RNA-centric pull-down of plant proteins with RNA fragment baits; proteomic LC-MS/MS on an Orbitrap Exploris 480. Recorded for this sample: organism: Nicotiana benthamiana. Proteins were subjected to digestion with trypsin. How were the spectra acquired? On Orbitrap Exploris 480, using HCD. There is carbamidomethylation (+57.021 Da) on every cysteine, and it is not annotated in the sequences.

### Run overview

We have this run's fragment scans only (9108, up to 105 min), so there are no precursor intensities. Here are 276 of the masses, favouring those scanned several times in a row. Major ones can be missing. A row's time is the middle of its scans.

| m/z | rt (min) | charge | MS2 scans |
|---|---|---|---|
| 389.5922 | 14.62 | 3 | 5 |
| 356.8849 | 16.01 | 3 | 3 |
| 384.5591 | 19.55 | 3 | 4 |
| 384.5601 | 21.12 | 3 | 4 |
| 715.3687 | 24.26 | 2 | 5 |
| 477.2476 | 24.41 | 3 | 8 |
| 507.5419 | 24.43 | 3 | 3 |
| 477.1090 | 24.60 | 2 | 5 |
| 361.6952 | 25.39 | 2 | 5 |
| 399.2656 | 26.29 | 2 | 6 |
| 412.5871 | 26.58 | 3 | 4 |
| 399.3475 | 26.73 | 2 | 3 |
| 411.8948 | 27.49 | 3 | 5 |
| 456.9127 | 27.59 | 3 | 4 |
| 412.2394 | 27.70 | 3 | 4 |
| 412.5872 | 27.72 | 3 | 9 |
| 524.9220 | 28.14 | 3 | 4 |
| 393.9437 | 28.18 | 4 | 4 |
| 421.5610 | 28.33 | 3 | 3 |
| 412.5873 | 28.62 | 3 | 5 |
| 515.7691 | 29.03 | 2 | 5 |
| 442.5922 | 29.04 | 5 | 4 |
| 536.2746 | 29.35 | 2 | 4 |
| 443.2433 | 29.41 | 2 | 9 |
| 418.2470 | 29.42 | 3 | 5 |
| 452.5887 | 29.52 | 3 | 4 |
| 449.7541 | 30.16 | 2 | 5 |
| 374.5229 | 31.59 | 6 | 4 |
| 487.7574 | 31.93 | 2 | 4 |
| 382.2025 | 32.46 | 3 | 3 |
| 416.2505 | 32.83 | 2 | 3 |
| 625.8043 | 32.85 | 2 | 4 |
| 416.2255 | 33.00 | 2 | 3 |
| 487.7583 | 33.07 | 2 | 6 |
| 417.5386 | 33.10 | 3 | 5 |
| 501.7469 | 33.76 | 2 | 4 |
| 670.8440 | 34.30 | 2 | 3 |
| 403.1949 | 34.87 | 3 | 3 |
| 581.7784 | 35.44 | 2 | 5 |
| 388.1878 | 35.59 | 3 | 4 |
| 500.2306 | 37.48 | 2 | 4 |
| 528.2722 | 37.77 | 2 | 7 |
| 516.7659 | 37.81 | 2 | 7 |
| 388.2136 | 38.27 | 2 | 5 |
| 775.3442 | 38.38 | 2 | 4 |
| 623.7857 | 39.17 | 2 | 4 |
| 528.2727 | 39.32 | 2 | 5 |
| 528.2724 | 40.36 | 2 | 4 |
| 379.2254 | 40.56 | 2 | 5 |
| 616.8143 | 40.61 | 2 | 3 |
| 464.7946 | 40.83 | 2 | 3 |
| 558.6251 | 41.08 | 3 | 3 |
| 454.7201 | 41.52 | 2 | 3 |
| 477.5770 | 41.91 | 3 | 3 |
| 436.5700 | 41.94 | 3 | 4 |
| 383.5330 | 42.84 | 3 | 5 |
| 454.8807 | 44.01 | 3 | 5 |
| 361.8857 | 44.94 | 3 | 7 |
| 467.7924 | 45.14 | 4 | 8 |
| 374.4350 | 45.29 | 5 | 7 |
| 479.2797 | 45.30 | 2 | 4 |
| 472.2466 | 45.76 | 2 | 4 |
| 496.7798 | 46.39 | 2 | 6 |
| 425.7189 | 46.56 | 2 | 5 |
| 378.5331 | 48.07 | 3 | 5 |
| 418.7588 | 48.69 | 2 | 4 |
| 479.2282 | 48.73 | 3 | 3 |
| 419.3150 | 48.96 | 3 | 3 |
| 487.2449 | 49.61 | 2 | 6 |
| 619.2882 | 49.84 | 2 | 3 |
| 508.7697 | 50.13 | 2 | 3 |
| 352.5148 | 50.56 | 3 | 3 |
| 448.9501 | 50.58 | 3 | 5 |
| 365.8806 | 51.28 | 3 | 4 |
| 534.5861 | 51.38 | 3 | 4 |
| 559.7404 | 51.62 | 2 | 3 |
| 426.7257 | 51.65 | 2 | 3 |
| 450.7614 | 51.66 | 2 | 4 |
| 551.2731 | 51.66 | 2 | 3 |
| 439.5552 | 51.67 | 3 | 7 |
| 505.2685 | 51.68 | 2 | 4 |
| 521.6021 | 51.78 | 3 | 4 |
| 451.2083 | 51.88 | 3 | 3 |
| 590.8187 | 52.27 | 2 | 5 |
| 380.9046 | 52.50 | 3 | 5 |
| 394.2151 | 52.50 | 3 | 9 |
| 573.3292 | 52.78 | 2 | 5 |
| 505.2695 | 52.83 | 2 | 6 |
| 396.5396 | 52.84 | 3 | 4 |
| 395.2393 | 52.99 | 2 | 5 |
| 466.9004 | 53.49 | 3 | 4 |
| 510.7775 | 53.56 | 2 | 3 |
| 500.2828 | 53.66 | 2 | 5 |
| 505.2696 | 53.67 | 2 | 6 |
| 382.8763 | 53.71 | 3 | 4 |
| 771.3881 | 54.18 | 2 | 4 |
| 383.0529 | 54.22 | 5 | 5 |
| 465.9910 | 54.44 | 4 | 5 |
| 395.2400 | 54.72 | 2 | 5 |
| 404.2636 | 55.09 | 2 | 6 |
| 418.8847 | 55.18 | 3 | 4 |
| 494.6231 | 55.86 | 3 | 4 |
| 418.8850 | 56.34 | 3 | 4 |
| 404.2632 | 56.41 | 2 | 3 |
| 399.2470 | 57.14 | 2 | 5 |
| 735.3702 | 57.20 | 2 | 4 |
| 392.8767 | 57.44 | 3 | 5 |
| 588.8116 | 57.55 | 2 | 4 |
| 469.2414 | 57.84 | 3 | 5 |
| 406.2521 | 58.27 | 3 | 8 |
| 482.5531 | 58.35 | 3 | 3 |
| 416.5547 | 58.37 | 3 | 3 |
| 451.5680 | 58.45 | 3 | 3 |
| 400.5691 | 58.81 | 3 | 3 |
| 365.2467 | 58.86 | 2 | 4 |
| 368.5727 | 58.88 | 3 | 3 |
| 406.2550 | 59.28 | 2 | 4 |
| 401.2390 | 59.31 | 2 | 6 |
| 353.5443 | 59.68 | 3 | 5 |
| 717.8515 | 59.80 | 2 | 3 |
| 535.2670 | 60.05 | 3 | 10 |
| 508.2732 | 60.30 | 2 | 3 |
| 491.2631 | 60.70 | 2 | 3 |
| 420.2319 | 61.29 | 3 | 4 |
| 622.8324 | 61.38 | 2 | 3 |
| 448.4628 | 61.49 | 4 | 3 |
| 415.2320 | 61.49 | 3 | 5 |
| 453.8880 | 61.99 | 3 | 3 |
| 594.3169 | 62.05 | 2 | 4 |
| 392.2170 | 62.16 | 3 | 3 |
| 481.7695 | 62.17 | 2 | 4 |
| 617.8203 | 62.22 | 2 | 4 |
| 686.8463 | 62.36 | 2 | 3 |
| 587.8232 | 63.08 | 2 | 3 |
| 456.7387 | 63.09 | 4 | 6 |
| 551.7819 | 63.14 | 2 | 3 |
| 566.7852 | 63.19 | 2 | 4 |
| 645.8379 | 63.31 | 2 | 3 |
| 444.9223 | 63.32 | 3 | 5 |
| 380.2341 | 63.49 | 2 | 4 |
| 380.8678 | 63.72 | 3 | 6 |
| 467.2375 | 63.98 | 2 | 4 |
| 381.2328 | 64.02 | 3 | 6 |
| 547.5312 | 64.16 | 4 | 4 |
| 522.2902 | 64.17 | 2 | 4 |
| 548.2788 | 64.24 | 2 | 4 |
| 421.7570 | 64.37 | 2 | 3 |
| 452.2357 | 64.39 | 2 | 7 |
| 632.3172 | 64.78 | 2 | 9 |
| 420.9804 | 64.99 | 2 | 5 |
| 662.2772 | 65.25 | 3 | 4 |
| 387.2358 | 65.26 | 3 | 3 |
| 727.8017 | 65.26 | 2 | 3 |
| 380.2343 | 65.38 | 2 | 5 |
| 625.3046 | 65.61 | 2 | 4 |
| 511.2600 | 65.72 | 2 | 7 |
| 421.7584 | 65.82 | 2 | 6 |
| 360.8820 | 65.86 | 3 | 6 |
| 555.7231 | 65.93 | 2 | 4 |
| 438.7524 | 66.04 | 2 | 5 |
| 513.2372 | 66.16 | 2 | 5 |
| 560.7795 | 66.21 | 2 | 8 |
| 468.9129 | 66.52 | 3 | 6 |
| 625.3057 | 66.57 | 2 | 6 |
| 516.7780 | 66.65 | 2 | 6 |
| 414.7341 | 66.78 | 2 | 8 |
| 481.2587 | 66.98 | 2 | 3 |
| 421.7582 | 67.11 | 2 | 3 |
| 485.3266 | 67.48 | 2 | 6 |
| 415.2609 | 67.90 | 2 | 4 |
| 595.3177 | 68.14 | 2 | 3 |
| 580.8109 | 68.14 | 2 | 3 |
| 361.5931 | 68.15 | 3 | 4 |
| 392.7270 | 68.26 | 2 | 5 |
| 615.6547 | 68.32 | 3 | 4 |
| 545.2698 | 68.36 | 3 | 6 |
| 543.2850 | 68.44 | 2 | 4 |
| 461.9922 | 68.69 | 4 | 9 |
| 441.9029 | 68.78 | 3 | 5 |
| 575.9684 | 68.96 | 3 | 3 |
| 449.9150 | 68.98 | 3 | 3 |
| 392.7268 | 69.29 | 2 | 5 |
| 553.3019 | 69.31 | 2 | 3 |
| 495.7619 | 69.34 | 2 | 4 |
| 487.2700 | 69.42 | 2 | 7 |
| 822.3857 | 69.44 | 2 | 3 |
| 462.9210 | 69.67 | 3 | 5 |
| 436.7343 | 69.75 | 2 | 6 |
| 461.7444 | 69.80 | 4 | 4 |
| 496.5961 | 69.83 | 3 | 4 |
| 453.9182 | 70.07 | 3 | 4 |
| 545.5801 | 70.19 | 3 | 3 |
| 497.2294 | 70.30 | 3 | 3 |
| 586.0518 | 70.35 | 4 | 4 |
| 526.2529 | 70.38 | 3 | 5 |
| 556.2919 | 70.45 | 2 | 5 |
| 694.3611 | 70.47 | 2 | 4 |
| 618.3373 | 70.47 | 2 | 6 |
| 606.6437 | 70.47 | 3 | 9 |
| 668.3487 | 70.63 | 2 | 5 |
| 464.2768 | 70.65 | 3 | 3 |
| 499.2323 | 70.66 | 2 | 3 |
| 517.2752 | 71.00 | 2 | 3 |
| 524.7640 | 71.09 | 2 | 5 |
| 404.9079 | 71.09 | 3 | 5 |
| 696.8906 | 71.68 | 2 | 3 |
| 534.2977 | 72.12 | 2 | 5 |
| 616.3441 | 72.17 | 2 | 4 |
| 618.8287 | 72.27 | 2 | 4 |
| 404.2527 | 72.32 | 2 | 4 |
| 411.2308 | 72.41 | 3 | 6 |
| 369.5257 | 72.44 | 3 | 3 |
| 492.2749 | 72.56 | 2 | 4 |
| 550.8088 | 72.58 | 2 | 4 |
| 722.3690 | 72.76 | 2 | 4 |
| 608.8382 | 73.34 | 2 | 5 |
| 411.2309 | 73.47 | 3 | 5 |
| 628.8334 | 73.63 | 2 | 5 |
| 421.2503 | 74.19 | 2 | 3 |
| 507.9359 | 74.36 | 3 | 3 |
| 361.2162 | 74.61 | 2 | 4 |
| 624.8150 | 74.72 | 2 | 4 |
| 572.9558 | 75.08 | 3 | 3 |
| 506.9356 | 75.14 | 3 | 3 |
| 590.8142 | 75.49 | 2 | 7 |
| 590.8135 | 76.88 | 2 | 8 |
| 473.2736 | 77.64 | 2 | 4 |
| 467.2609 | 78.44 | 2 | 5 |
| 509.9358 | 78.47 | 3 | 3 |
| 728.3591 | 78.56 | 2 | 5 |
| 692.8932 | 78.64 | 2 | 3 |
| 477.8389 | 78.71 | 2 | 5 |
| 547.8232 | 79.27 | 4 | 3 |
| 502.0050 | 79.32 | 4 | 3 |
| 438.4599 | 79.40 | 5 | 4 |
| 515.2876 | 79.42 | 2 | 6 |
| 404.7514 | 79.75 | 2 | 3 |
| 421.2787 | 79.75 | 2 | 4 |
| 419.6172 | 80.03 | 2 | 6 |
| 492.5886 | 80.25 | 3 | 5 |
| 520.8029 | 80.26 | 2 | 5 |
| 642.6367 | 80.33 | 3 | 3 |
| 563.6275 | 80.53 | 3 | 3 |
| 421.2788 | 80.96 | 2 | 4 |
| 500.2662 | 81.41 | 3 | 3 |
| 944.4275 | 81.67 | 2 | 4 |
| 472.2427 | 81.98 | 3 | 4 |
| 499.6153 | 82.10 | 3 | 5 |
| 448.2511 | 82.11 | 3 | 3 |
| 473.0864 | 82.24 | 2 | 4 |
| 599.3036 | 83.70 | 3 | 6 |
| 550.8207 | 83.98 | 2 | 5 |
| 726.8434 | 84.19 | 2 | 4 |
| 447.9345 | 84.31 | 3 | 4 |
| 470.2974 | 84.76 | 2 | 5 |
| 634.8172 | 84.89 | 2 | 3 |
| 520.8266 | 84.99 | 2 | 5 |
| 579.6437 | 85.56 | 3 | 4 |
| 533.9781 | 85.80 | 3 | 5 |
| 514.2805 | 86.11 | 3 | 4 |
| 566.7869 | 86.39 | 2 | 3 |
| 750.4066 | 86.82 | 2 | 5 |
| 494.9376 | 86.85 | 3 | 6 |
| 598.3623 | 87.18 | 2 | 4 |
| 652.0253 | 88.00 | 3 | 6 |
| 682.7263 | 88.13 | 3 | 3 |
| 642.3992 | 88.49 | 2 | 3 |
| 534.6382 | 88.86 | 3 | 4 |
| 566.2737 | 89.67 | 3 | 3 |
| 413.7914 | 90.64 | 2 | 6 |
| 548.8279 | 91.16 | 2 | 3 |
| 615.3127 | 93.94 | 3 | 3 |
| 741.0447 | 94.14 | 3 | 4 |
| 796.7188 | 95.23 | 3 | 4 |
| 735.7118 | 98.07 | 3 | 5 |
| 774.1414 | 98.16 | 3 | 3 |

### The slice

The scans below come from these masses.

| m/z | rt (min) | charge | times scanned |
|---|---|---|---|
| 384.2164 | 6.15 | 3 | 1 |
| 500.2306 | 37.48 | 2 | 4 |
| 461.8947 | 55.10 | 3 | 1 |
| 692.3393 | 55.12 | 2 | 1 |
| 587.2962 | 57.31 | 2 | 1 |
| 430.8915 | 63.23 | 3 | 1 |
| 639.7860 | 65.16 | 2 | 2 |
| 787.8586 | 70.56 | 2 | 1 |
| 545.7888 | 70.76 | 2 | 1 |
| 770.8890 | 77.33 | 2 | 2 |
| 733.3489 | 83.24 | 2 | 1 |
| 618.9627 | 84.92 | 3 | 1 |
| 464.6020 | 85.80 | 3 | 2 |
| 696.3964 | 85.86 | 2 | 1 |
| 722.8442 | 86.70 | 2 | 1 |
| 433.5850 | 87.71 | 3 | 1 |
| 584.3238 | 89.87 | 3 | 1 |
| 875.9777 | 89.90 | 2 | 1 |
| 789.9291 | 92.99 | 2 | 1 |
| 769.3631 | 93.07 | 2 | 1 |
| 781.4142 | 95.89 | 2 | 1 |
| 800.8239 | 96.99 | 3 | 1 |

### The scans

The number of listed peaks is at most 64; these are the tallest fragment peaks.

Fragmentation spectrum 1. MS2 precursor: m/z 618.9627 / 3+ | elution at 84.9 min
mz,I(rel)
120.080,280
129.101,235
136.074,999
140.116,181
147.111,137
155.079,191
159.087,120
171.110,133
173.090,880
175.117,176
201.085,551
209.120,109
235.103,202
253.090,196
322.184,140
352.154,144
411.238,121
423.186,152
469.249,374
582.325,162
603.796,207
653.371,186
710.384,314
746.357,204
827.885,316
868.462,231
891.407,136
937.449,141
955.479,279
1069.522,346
Sequence: AEYAVDHNSGTGAIFFR, probability 0.99
Explained peaks: 175.117 y1, 322.184 y2, 469.249 y3, 582.325 y4, 653.371 y5, 710.384 y6, 868.462 y8, 955.479 y9, 1069.522 y10, 603.796 y11^2, 746.357 y14^2, 827.885 y15^2, 201.085 b2, 173.090 a2, 171.110 int AV, 235.103 int YA, 253.090 int DH, 352.154 int VDH, 120.080 F immonium, 136.074 Y immonium

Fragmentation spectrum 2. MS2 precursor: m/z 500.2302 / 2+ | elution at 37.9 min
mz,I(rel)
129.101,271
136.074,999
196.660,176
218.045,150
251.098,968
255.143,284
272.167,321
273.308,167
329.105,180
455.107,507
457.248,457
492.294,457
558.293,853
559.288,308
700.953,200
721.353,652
Sequence: DYYTGQPR, probability 0.99
Explained peaks: 272.167 y2, 457.248 y4, 558.293 y5, 721.353 y6, 255.143 y2-NH3, 251.098 a2, 136.074 Y immonium

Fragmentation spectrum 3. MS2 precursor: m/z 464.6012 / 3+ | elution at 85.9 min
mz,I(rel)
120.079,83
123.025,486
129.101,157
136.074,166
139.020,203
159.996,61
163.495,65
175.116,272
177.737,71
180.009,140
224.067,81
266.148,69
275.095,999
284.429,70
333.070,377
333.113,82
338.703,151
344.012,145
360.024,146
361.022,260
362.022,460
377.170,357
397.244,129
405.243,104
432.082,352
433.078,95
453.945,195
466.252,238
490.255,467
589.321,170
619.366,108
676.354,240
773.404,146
Sequence: YKLITPSVLSDR, probability 0.99
Explained peaks: 175.116 y1, 377.170 y3, 490.255 y4, 589.321 y5, 676.354 y6, 773.404 y7, 405.243 b3, 619.366 b5, 136.074 Y immonium

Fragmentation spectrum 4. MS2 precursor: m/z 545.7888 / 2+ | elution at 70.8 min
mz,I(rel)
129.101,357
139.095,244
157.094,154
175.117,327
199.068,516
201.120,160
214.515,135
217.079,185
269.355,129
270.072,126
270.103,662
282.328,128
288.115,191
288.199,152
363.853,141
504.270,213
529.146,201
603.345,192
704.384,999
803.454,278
Sequence: DTAVTVLTDR, probability 0.99
Explained peaks: 175.117 y1, 504.270 y4, 704.384 y6, 803.454 y7, 217.079 b2, 288.115 b3, 199.068 b2-H2O, 270.103 b3-H2O, 201.120 int VT

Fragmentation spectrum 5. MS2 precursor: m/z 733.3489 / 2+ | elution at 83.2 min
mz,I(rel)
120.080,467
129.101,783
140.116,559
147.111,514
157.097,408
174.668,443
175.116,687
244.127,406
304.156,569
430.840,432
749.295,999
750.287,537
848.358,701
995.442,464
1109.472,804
Sequence: GVSINFVTNDDER, probability 0.99
Explained peaks: 175.116 y1, 304.156 y2, 749.295 y6, 848.358 y7, 995.442 y8, 1109.472 y9, 157.097 b2, 244.127 b3, 129.101 a2, 120.080 F immonium

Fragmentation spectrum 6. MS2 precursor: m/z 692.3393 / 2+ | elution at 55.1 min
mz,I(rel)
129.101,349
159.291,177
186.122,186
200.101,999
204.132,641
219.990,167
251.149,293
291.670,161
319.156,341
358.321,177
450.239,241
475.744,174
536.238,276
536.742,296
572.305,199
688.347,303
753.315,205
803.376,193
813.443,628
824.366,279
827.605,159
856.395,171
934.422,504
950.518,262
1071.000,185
Sequence: AQLHMDGAQIDGK, probability 0.99
Explained peaks: 204.132 y2, 319.156 y3, 688.347 y7, 803.376 y8, 934.422 y9, 536.238 y10^2, 200.101 b2, 450.239 b4, 753.315 b7, 824.366 b8, 129.101 y1-H2O, 186.122 y2-H2O, 251.149 int LH, 536.742 y10^2 13C

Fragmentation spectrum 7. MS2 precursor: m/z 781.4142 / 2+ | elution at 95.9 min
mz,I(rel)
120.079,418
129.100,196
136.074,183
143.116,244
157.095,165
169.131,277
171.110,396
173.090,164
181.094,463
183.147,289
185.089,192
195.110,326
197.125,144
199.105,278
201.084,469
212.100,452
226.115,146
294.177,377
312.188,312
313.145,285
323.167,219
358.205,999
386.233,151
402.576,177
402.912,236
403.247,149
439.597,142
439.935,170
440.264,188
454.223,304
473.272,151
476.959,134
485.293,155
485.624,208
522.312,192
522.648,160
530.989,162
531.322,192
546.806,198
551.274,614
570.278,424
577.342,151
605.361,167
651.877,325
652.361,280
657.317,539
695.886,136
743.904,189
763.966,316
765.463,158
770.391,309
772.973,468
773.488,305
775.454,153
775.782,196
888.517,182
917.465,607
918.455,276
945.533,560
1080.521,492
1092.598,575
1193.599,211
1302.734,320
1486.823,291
Sequence: GLPTLYFISPDPNK, probability 0.99
Explained peaks: 358.205 y3, 570.278 y5, 657.317 y6, 770.391 y7, 917.465 y8, 1080.521 y9, 1193.599 y10, 171.110 b2, 129.100 y1-H2O, 743.904 y13-H2O^2, 143.116 a2, 294.177 int LPT-H2O, 312.188 int LPT, 120.079 F immonium, 136.074 Y immonium

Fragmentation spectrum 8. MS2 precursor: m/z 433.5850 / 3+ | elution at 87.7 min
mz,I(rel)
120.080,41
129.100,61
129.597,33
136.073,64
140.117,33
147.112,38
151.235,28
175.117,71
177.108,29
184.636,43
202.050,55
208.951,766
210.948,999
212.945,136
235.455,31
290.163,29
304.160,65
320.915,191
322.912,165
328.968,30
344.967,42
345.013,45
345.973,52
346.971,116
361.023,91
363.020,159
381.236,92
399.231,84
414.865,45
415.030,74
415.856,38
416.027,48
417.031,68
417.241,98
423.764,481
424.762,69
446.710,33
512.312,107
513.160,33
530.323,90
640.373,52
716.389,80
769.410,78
Sequence: RLELAGELLER, probability 0.90
Explained peaks: 175.117 y1, 304.160 y2, 417.241 y3, 530.323 y4, 716.389 y6, 399.231 b3, 512.312 b4, 640.373 b6, 769.410 b7

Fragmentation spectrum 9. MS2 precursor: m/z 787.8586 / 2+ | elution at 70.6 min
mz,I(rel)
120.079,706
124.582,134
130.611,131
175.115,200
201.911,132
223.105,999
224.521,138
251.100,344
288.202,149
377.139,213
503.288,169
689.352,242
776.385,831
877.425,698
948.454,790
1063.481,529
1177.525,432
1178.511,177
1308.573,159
Sequence: SYFNDATSGETNIR, probability 0.99
Explained peaks: 175.115 y1, 288.202 y2, 503.288 y4, 689.352 y6, 776.385 y7, 877.425 y8, 948.454 y9, 1063.481 y10, 1177.525 y11, 251.100 b2, 223.105 a2, 377.139 int FND, 120.079 F immonium

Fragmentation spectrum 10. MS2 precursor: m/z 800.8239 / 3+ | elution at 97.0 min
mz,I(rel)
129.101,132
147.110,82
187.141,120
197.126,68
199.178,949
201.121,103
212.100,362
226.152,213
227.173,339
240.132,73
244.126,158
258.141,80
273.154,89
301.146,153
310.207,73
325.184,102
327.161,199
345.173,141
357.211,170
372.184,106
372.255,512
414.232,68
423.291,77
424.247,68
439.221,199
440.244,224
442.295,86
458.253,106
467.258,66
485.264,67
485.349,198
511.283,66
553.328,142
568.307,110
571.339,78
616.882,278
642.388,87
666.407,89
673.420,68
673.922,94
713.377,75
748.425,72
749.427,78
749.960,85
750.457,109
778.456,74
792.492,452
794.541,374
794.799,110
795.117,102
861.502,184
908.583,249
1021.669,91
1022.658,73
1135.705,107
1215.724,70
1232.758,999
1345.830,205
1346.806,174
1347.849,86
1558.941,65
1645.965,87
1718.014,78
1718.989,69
Sequence: LLSGVTIASGGVLPNINPVLLPKK, probability 0.99
Explained peaks: 147.110 y1, 372.255 y3, 794.541 y7, 908.583 y8, 1021.669 y9, 1135.705 y10, 1232.758 y11, 616.882 y11^2, 1345.830 y12, 673.420 y12^2, 1558.941 y15, 1645.965 y16, 227.173 b2, 571.339 b6, 129.101 y1-H2O, 1215.724 y11-NH3, 553.328 b6-H2O, 666.407 b7-H2O, 199.178 a2, 794.799 precursor-H2O^3, 197.126 int PV, 201.121 int LS, 212.100 int PN, 226.152 int PK, 240.132 int LSG-H2O, 244.126 int SGV, 258.141 int LSG, 301.146 int SGGV, 310.207 int VLP, 325.184 int LPN, 345.173 int SGVT, 357.211 int LSGV, 423.291 int PVLL, 439.221 int PNIN, 673.922 y12^2 13C

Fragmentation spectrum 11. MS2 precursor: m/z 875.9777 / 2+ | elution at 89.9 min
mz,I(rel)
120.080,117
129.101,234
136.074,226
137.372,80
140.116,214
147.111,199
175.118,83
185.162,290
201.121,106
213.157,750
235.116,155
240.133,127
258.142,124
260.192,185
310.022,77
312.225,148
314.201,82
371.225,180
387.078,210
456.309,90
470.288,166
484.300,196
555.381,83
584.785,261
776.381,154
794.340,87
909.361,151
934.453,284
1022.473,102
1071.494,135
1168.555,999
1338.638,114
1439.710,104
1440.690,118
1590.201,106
Sequence: VLVTGLPHSASWQDLK, probability 0.99
Explained peaks: 147.111 y1, 260.192 y2, 776.381 y6, 934.453 y8, 1071.494 y9, 1168.555 y10, 584.785 y10^2, 1439.710 y13, 213.157 b2, 312.225 b3, 470.288 b5, 129.101 y1-H2O, 185.162 a2, 201.121 int VT, 235.116 int PH, 240.133 int VTG-H2O, 258.142 int VTG, 314.201 int LVT, 371.225 int LVTG

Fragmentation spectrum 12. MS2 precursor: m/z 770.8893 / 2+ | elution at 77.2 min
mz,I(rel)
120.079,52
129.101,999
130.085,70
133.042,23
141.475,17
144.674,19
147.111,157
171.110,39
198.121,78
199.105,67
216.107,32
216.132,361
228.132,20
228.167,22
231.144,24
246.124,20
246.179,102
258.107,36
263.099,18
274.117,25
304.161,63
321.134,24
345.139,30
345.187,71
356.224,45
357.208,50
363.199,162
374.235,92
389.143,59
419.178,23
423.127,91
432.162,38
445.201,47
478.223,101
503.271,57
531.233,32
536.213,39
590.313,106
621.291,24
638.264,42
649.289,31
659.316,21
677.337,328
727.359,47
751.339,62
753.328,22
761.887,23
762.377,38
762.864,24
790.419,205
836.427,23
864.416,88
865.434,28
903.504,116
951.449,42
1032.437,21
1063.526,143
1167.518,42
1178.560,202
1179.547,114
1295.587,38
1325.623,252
Sequence: SKFDCLLSSEQVK, probability 0.99
Explained peaks: 147.111 y1, 246.179 y2, 374.235 y3, 503.271 y4, 590.313 y5, 677.337 y6, 790.419 y7, 903.504 y8, 1063.526 y9, 1178.560 y10, 1325.623 y11, 727.359 y12^2, 216.132 b2, 363.199 b3, 478.223 b4, 751.339 b6, 864.416 b7, 951.449 b8, 1167.518 b10, 1295.587 b11, 129.101 y1-H2O, 130.085 y1-NH3, 228.167 y2-H2O, 356.224 y3-H2O, 357.208 y3-NH3, 198.121 b2-H2O, 199.105 b2-NH3, 345.187 b3-H2O, 836.427 a7, 228.132 int QV, 246.124 int CL-CO, 258.107 int EQ, 263.099 int FD, 274.117 int CL, 345.139 int SEQ, 389.143 int DCL, 423.127 int FDC, 536.213 int FDCL, 120.079 F immonium, 133.042 C(cam) immonium

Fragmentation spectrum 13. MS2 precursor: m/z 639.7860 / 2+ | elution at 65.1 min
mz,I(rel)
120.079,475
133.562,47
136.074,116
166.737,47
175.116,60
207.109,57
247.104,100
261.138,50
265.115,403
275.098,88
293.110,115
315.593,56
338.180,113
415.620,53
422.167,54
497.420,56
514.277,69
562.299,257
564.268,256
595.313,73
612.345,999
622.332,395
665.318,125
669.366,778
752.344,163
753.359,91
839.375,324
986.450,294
Sequence: EYFSSTPEYR, probability 0.99
Explained peaks: 175.116 y1, 338.180 y2, 564.268 y4, 665.318 y5, 752.344 y6, 839.375 y7, 986.450 y8, 293.110 b2, 275.098 b2-H2O, 422.167 b3-H2O, 265.115 a2, 120.079 F immonium, 136.074 Y immonium

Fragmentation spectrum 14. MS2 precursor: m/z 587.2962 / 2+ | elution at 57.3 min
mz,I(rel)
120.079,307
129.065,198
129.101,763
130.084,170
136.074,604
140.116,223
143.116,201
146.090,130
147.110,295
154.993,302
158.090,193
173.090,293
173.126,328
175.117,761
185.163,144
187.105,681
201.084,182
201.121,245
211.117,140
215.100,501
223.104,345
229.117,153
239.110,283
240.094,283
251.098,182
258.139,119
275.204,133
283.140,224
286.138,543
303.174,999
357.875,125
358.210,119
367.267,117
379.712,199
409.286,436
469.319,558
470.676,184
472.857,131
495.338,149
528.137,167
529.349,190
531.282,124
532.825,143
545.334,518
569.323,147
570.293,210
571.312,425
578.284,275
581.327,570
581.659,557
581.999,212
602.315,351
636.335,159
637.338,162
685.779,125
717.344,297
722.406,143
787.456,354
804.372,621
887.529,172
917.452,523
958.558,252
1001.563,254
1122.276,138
Sequence: QQLSDALDQR, probability 0.99
Explained peaks: 175.117 y1, 303.174 y2, 531.282 y4, 602.315 y5, 717.344 y6, 804.372 y7, 917.452 y8, 158.090 y1-NH3, 239.110 b2-H2O, 240.094 b2-NH3, 578.284 precursor-H2O^2

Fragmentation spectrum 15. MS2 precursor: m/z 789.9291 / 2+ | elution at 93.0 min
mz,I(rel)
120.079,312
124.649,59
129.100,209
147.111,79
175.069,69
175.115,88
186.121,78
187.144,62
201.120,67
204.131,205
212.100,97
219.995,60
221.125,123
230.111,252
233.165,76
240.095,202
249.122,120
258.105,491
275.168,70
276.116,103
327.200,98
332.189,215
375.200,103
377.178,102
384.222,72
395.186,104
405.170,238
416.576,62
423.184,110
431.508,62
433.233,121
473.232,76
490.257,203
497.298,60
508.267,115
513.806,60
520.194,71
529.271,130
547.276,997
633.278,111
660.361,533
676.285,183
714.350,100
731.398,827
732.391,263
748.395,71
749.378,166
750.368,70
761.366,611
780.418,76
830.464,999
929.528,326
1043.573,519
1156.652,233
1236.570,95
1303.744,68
Sequence: SSTFLNVVAIGGTGAGK, probability 0.99
Explained peaks: 147.111 y1, 204.131 y2, 275.168 y3, 332.189 y4, 433.233 y5, 490.257 y6, 547.276 y7, 660.361 y8, 731.398 y9, 830.464 y10, 929.528 y11, 1043.573 y12, 1156.652 y13, 175.069 b2, 276.116 b3, 423.184 b4, 749.378 b7, 129.100 y1-H2O, 186.121 y2-H2O, 473.232 y6-NH3, 529.271 y7-H2O, 258.105 b3-H2O, 405.170 b4-H2O, 633.278 b6-NH3, 395.186 a4, 212.100 int TGA-H2O, 221.125 int TF-CO, 230.111 int TGA, 249.122 int TF, 327.200 int LNV, 375.200 int FLN, 384.222 int NVVA, 120.079 F immonium

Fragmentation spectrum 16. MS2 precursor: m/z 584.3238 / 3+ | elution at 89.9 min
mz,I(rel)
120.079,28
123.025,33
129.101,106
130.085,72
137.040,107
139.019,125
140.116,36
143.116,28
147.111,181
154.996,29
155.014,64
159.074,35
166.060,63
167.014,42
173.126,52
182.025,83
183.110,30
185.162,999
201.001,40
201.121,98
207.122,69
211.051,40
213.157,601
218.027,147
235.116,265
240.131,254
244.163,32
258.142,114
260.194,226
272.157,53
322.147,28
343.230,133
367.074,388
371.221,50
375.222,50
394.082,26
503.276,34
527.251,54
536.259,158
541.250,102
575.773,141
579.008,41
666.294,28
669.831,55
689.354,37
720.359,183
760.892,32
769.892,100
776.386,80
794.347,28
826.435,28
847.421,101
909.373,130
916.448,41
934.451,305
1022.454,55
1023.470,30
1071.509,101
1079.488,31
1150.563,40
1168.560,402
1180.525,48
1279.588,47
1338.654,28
Same neutral mass as scan 11, at another charge and at about the same time. The peaks in common include scan 11's b2, y1, y2, y6, y8, y9 and y10.
Sequence: VLVTGLPHSASWQDLK, probability 0.99
Explained peaks: 147.111 y1, 260.194 y2, 375.222 y3, 503.276 y4, 689.354 y5, 776.386 y6, 847.421 y7, 934.451 y8, 1071.509 y9, 536.259 y9^2, 1168.560 y10, 1338.654 y12, 669.831 y12^2, 720.359 y13^2, 769.892 y14^2, 826.435 y15^2, 213.157 b2, 129.101 y1-H2O, 130.085 y1-NH3, 916.448 y8-H2O, 527.251 y9-H2O^2, 575.773 y10-H2O^2, 760.892 y14-H2O^2, 185.162 a2, 159.074 int TG, 173.126 int VT-CO, 183.110 int VT-H2O, 201.121 int VT, 207.122 int PH-CO, 235.116 int PH, 240.131 int VTG-H2O, 258.142 int VTG, 272.157 int TGL, 322.147 int PHS, 371.221 int LVTG, 666.294 int PHSASW

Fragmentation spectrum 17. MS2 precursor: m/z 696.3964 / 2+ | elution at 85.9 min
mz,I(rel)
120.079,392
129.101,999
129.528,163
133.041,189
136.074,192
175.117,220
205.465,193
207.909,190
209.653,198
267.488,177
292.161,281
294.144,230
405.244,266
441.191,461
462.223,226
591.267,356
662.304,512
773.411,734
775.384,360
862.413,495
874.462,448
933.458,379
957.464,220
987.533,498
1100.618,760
The same neutral mass as scan 3, in a different charge state and at about the same time. The peaks in common include scan 3's b3, y1 and y7.
Sequence: YKLITPSVLSDR, probability 0.90
Explained peaks: 175.117 y1, 773.411 y7, 874.462 y8, 987.533 y9, 1100.618 y10, 292.161 b2, 405.244 b3, 136.074 Y immonium

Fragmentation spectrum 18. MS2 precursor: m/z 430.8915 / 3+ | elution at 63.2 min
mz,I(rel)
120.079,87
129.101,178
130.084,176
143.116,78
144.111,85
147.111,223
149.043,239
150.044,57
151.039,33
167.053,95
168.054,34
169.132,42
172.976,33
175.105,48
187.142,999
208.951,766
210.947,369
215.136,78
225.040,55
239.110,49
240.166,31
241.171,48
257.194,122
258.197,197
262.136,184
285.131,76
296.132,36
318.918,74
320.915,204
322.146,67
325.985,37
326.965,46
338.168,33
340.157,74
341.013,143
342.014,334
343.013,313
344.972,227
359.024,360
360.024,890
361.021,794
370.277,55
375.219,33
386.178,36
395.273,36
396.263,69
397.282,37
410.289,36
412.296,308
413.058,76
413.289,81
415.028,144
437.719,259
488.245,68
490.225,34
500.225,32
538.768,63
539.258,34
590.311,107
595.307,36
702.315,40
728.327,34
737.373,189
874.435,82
Sequence: TLTTHFTNIDK, probability 0.90
Explained peaks: 147.111 y1, 262.136 y2, 375.219 y3, 590.311 y5, 737.373 y6, 874.435 y7, 437.719 y7^2, 488.245 y8^2, 538.768 y9^2, 595.307 y10^2, 215.136 b2, 129.101 y1-H2O, 130.084 y1-NH3, 187.142 a2, 322.146 int TTH-H2O, 340.157 int TTH, 386.178 int THF, 120.079 F immonium

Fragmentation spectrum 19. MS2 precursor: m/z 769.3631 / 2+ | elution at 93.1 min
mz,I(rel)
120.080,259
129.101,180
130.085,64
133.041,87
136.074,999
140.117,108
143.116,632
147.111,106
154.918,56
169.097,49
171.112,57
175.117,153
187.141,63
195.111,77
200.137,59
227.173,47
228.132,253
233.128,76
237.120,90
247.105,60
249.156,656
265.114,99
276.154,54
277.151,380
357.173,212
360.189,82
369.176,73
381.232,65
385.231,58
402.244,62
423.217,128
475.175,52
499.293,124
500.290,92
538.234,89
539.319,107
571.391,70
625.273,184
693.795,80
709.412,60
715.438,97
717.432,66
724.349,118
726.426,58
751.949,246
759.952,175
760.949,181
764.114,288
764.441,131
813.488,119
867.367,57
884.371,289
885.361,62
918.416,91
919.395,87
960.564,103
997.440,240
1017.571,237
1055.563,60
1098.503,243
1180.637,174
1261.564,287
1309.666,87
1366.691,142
Sequence: YLYTLCVSDFEK, probability 0.99
Explained peaks: 147.111 y1, 276.154 y2, 423.217 y3, 625.273 y5, 724.349 y6, 884.371 y7, 1098.503 y9, 1261.564 y10, 277.151 b2, 129.101 y1-H2O, 130.085 y1-NH3, 249.156 a2, 120.080 F immonium, 133.041 C(cam) immonium, 136.074 Y immonium

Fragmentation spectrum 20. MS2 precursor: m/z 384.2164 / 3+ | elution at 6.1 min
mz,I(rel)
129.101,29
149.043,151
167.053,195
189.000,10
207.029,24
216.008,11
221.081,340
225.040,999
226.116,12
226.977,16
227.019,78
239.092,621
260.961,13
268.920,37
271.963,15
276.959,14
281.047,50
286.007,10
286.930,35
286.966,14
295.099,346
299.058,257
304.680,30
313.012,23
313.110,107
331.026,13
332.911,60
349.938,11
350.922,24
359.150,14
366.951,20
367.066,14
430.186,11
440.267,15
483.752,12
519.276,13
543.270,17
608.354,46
Sequence: LADKDPAHRK, probability 0.90
Explained peaks: 440.267 y3, 608.354 y5, 304.680 y5^2, 483.752 y8^2, 519.276 y9^2, 543.270 b5, 129.101 y1-H2O

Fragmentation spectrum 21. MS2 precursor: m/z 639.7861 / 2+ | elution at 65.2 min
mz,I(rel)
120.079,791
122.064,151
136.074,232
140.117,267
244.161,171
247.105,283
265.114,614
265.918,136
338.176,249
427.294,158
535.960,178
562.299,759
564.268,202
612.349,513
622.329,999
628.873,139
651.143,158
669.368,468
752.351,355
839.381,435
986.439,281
The same precursor as scan 13 and at about the same time. The peaks in common include scan 13's y2, y4, y6, y7 and y8.
Sequence: EYFSSTPEYR, probability 0.99
Explained peaks: 338.176 y2, 564.268 y4, 752.351 y6, 839.381 y7, 986.439 y8, 265.114 a2, 120.079 F immonium, 136.074 Y immonium

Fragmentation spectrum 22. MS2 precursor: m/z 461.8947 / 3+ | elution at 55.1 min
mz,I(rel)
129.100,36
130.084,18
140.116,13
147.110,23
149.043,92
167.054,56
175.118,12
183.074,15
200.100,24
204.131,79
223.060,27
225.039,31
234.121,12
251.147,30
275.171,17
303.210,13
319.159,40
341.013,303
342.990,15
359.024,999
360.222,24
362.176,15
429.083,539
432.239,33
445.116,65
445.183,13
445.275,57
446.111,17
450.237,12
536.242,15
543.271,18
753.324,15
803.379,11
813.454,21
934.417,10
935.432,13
The same neutral mass as scan 6, in a different charge state and at about the same time. The peaks in common include that scan's b2, b4, b7, y2, y3, y8, y9 and y10^2.
Sequence: AQLHMDGAQIDGK, probability 0.90
Explained peaks: 147.110 y1, 204.131 y2, 319.159 y3, 432.239 y4, 803.379 y8, 934.417 y9, 536.242 y10^2, 200.100 b2, 450.237 b4, 753.324 b7, 129.100 y1-H2O, 130.084 y1-NH3, 543.271 y5-NH3, 183.074 b2-NH3

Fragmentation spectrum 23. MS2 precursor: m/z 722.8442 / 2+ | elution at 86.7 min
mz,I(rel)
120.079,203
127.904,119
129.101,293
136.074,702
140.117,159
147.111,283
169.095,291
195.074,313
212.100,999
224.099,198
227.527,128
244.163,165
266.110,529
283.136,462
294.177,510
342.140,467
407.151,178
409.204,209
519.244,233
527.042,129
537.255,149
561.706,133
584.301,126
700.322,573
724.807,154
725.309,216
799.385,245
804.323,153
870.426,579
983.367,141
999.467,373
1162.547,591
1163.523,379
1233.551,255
Sequence: NPAYEAVYQDFK, probability 0.99
Explained peaks: 147.111 y1, 294.177 y2, 409.204 y3, 537.255 y4, 700.322 y5, 799.385 y6, 870.426 y7, 999.467 y8, 212.100 b2, 283.136 b3, 129.101 y1-H2O, 195.074 b2-NH3, 266.110 b3-NH3, 169.095 int PA, 407.151 int YQD, 120.079 F immonium, 136.074 Y immonium

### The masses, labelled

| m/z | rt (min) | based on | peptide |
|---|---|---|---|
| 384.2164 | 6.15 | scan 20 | LADKDPAHRK |
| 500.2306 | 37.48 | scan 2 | DYYTGQPR |
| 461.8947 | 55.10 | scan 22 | AQLHMDGAQIDGK |
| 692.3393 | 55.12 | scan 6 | AQLHMDGAQIDGK |
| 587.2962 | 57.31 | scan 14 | QQLSDALDQR |
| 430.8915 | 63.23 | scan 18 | TLTTHFTNIDK |
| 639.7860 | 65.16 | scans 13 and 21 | EYFSSTPEYR |
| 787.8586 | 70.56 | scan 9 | SYFNDATSGETNIR |
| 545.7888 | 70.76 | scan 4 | DTAVTVLTDR |
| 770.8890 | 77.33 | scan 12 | SKFDCLLSSEQVK |
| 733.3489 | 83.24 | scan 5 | GVSINFVTNDDER |
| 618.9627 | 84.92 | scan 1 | AEYAVDHNSGTGAIFFR |
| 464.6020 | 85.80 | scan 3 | YKLITPSVLSDR |
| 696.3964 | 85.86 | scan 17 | YKLITPSVLSDR |
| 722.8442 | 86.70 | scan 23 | NPAYEAVYQDFK |
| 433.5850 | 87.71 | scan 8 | RLELAGELLER |
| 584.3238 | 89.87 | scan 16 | VLVTGLPHSASWQDLK |
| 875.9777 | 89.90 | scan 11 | VLVTGLPHSASWQDLK |
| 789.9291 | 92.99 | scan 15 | SSTFLNVVAIGGTGAGK |
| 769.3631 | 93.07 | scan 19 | YLYTLCVSDFEK |
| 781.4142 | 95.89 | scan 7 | GLPTLYFISPDPNK |
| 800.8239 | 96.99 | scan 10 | LLSGVTIASGGVLPNINPVLLPKK |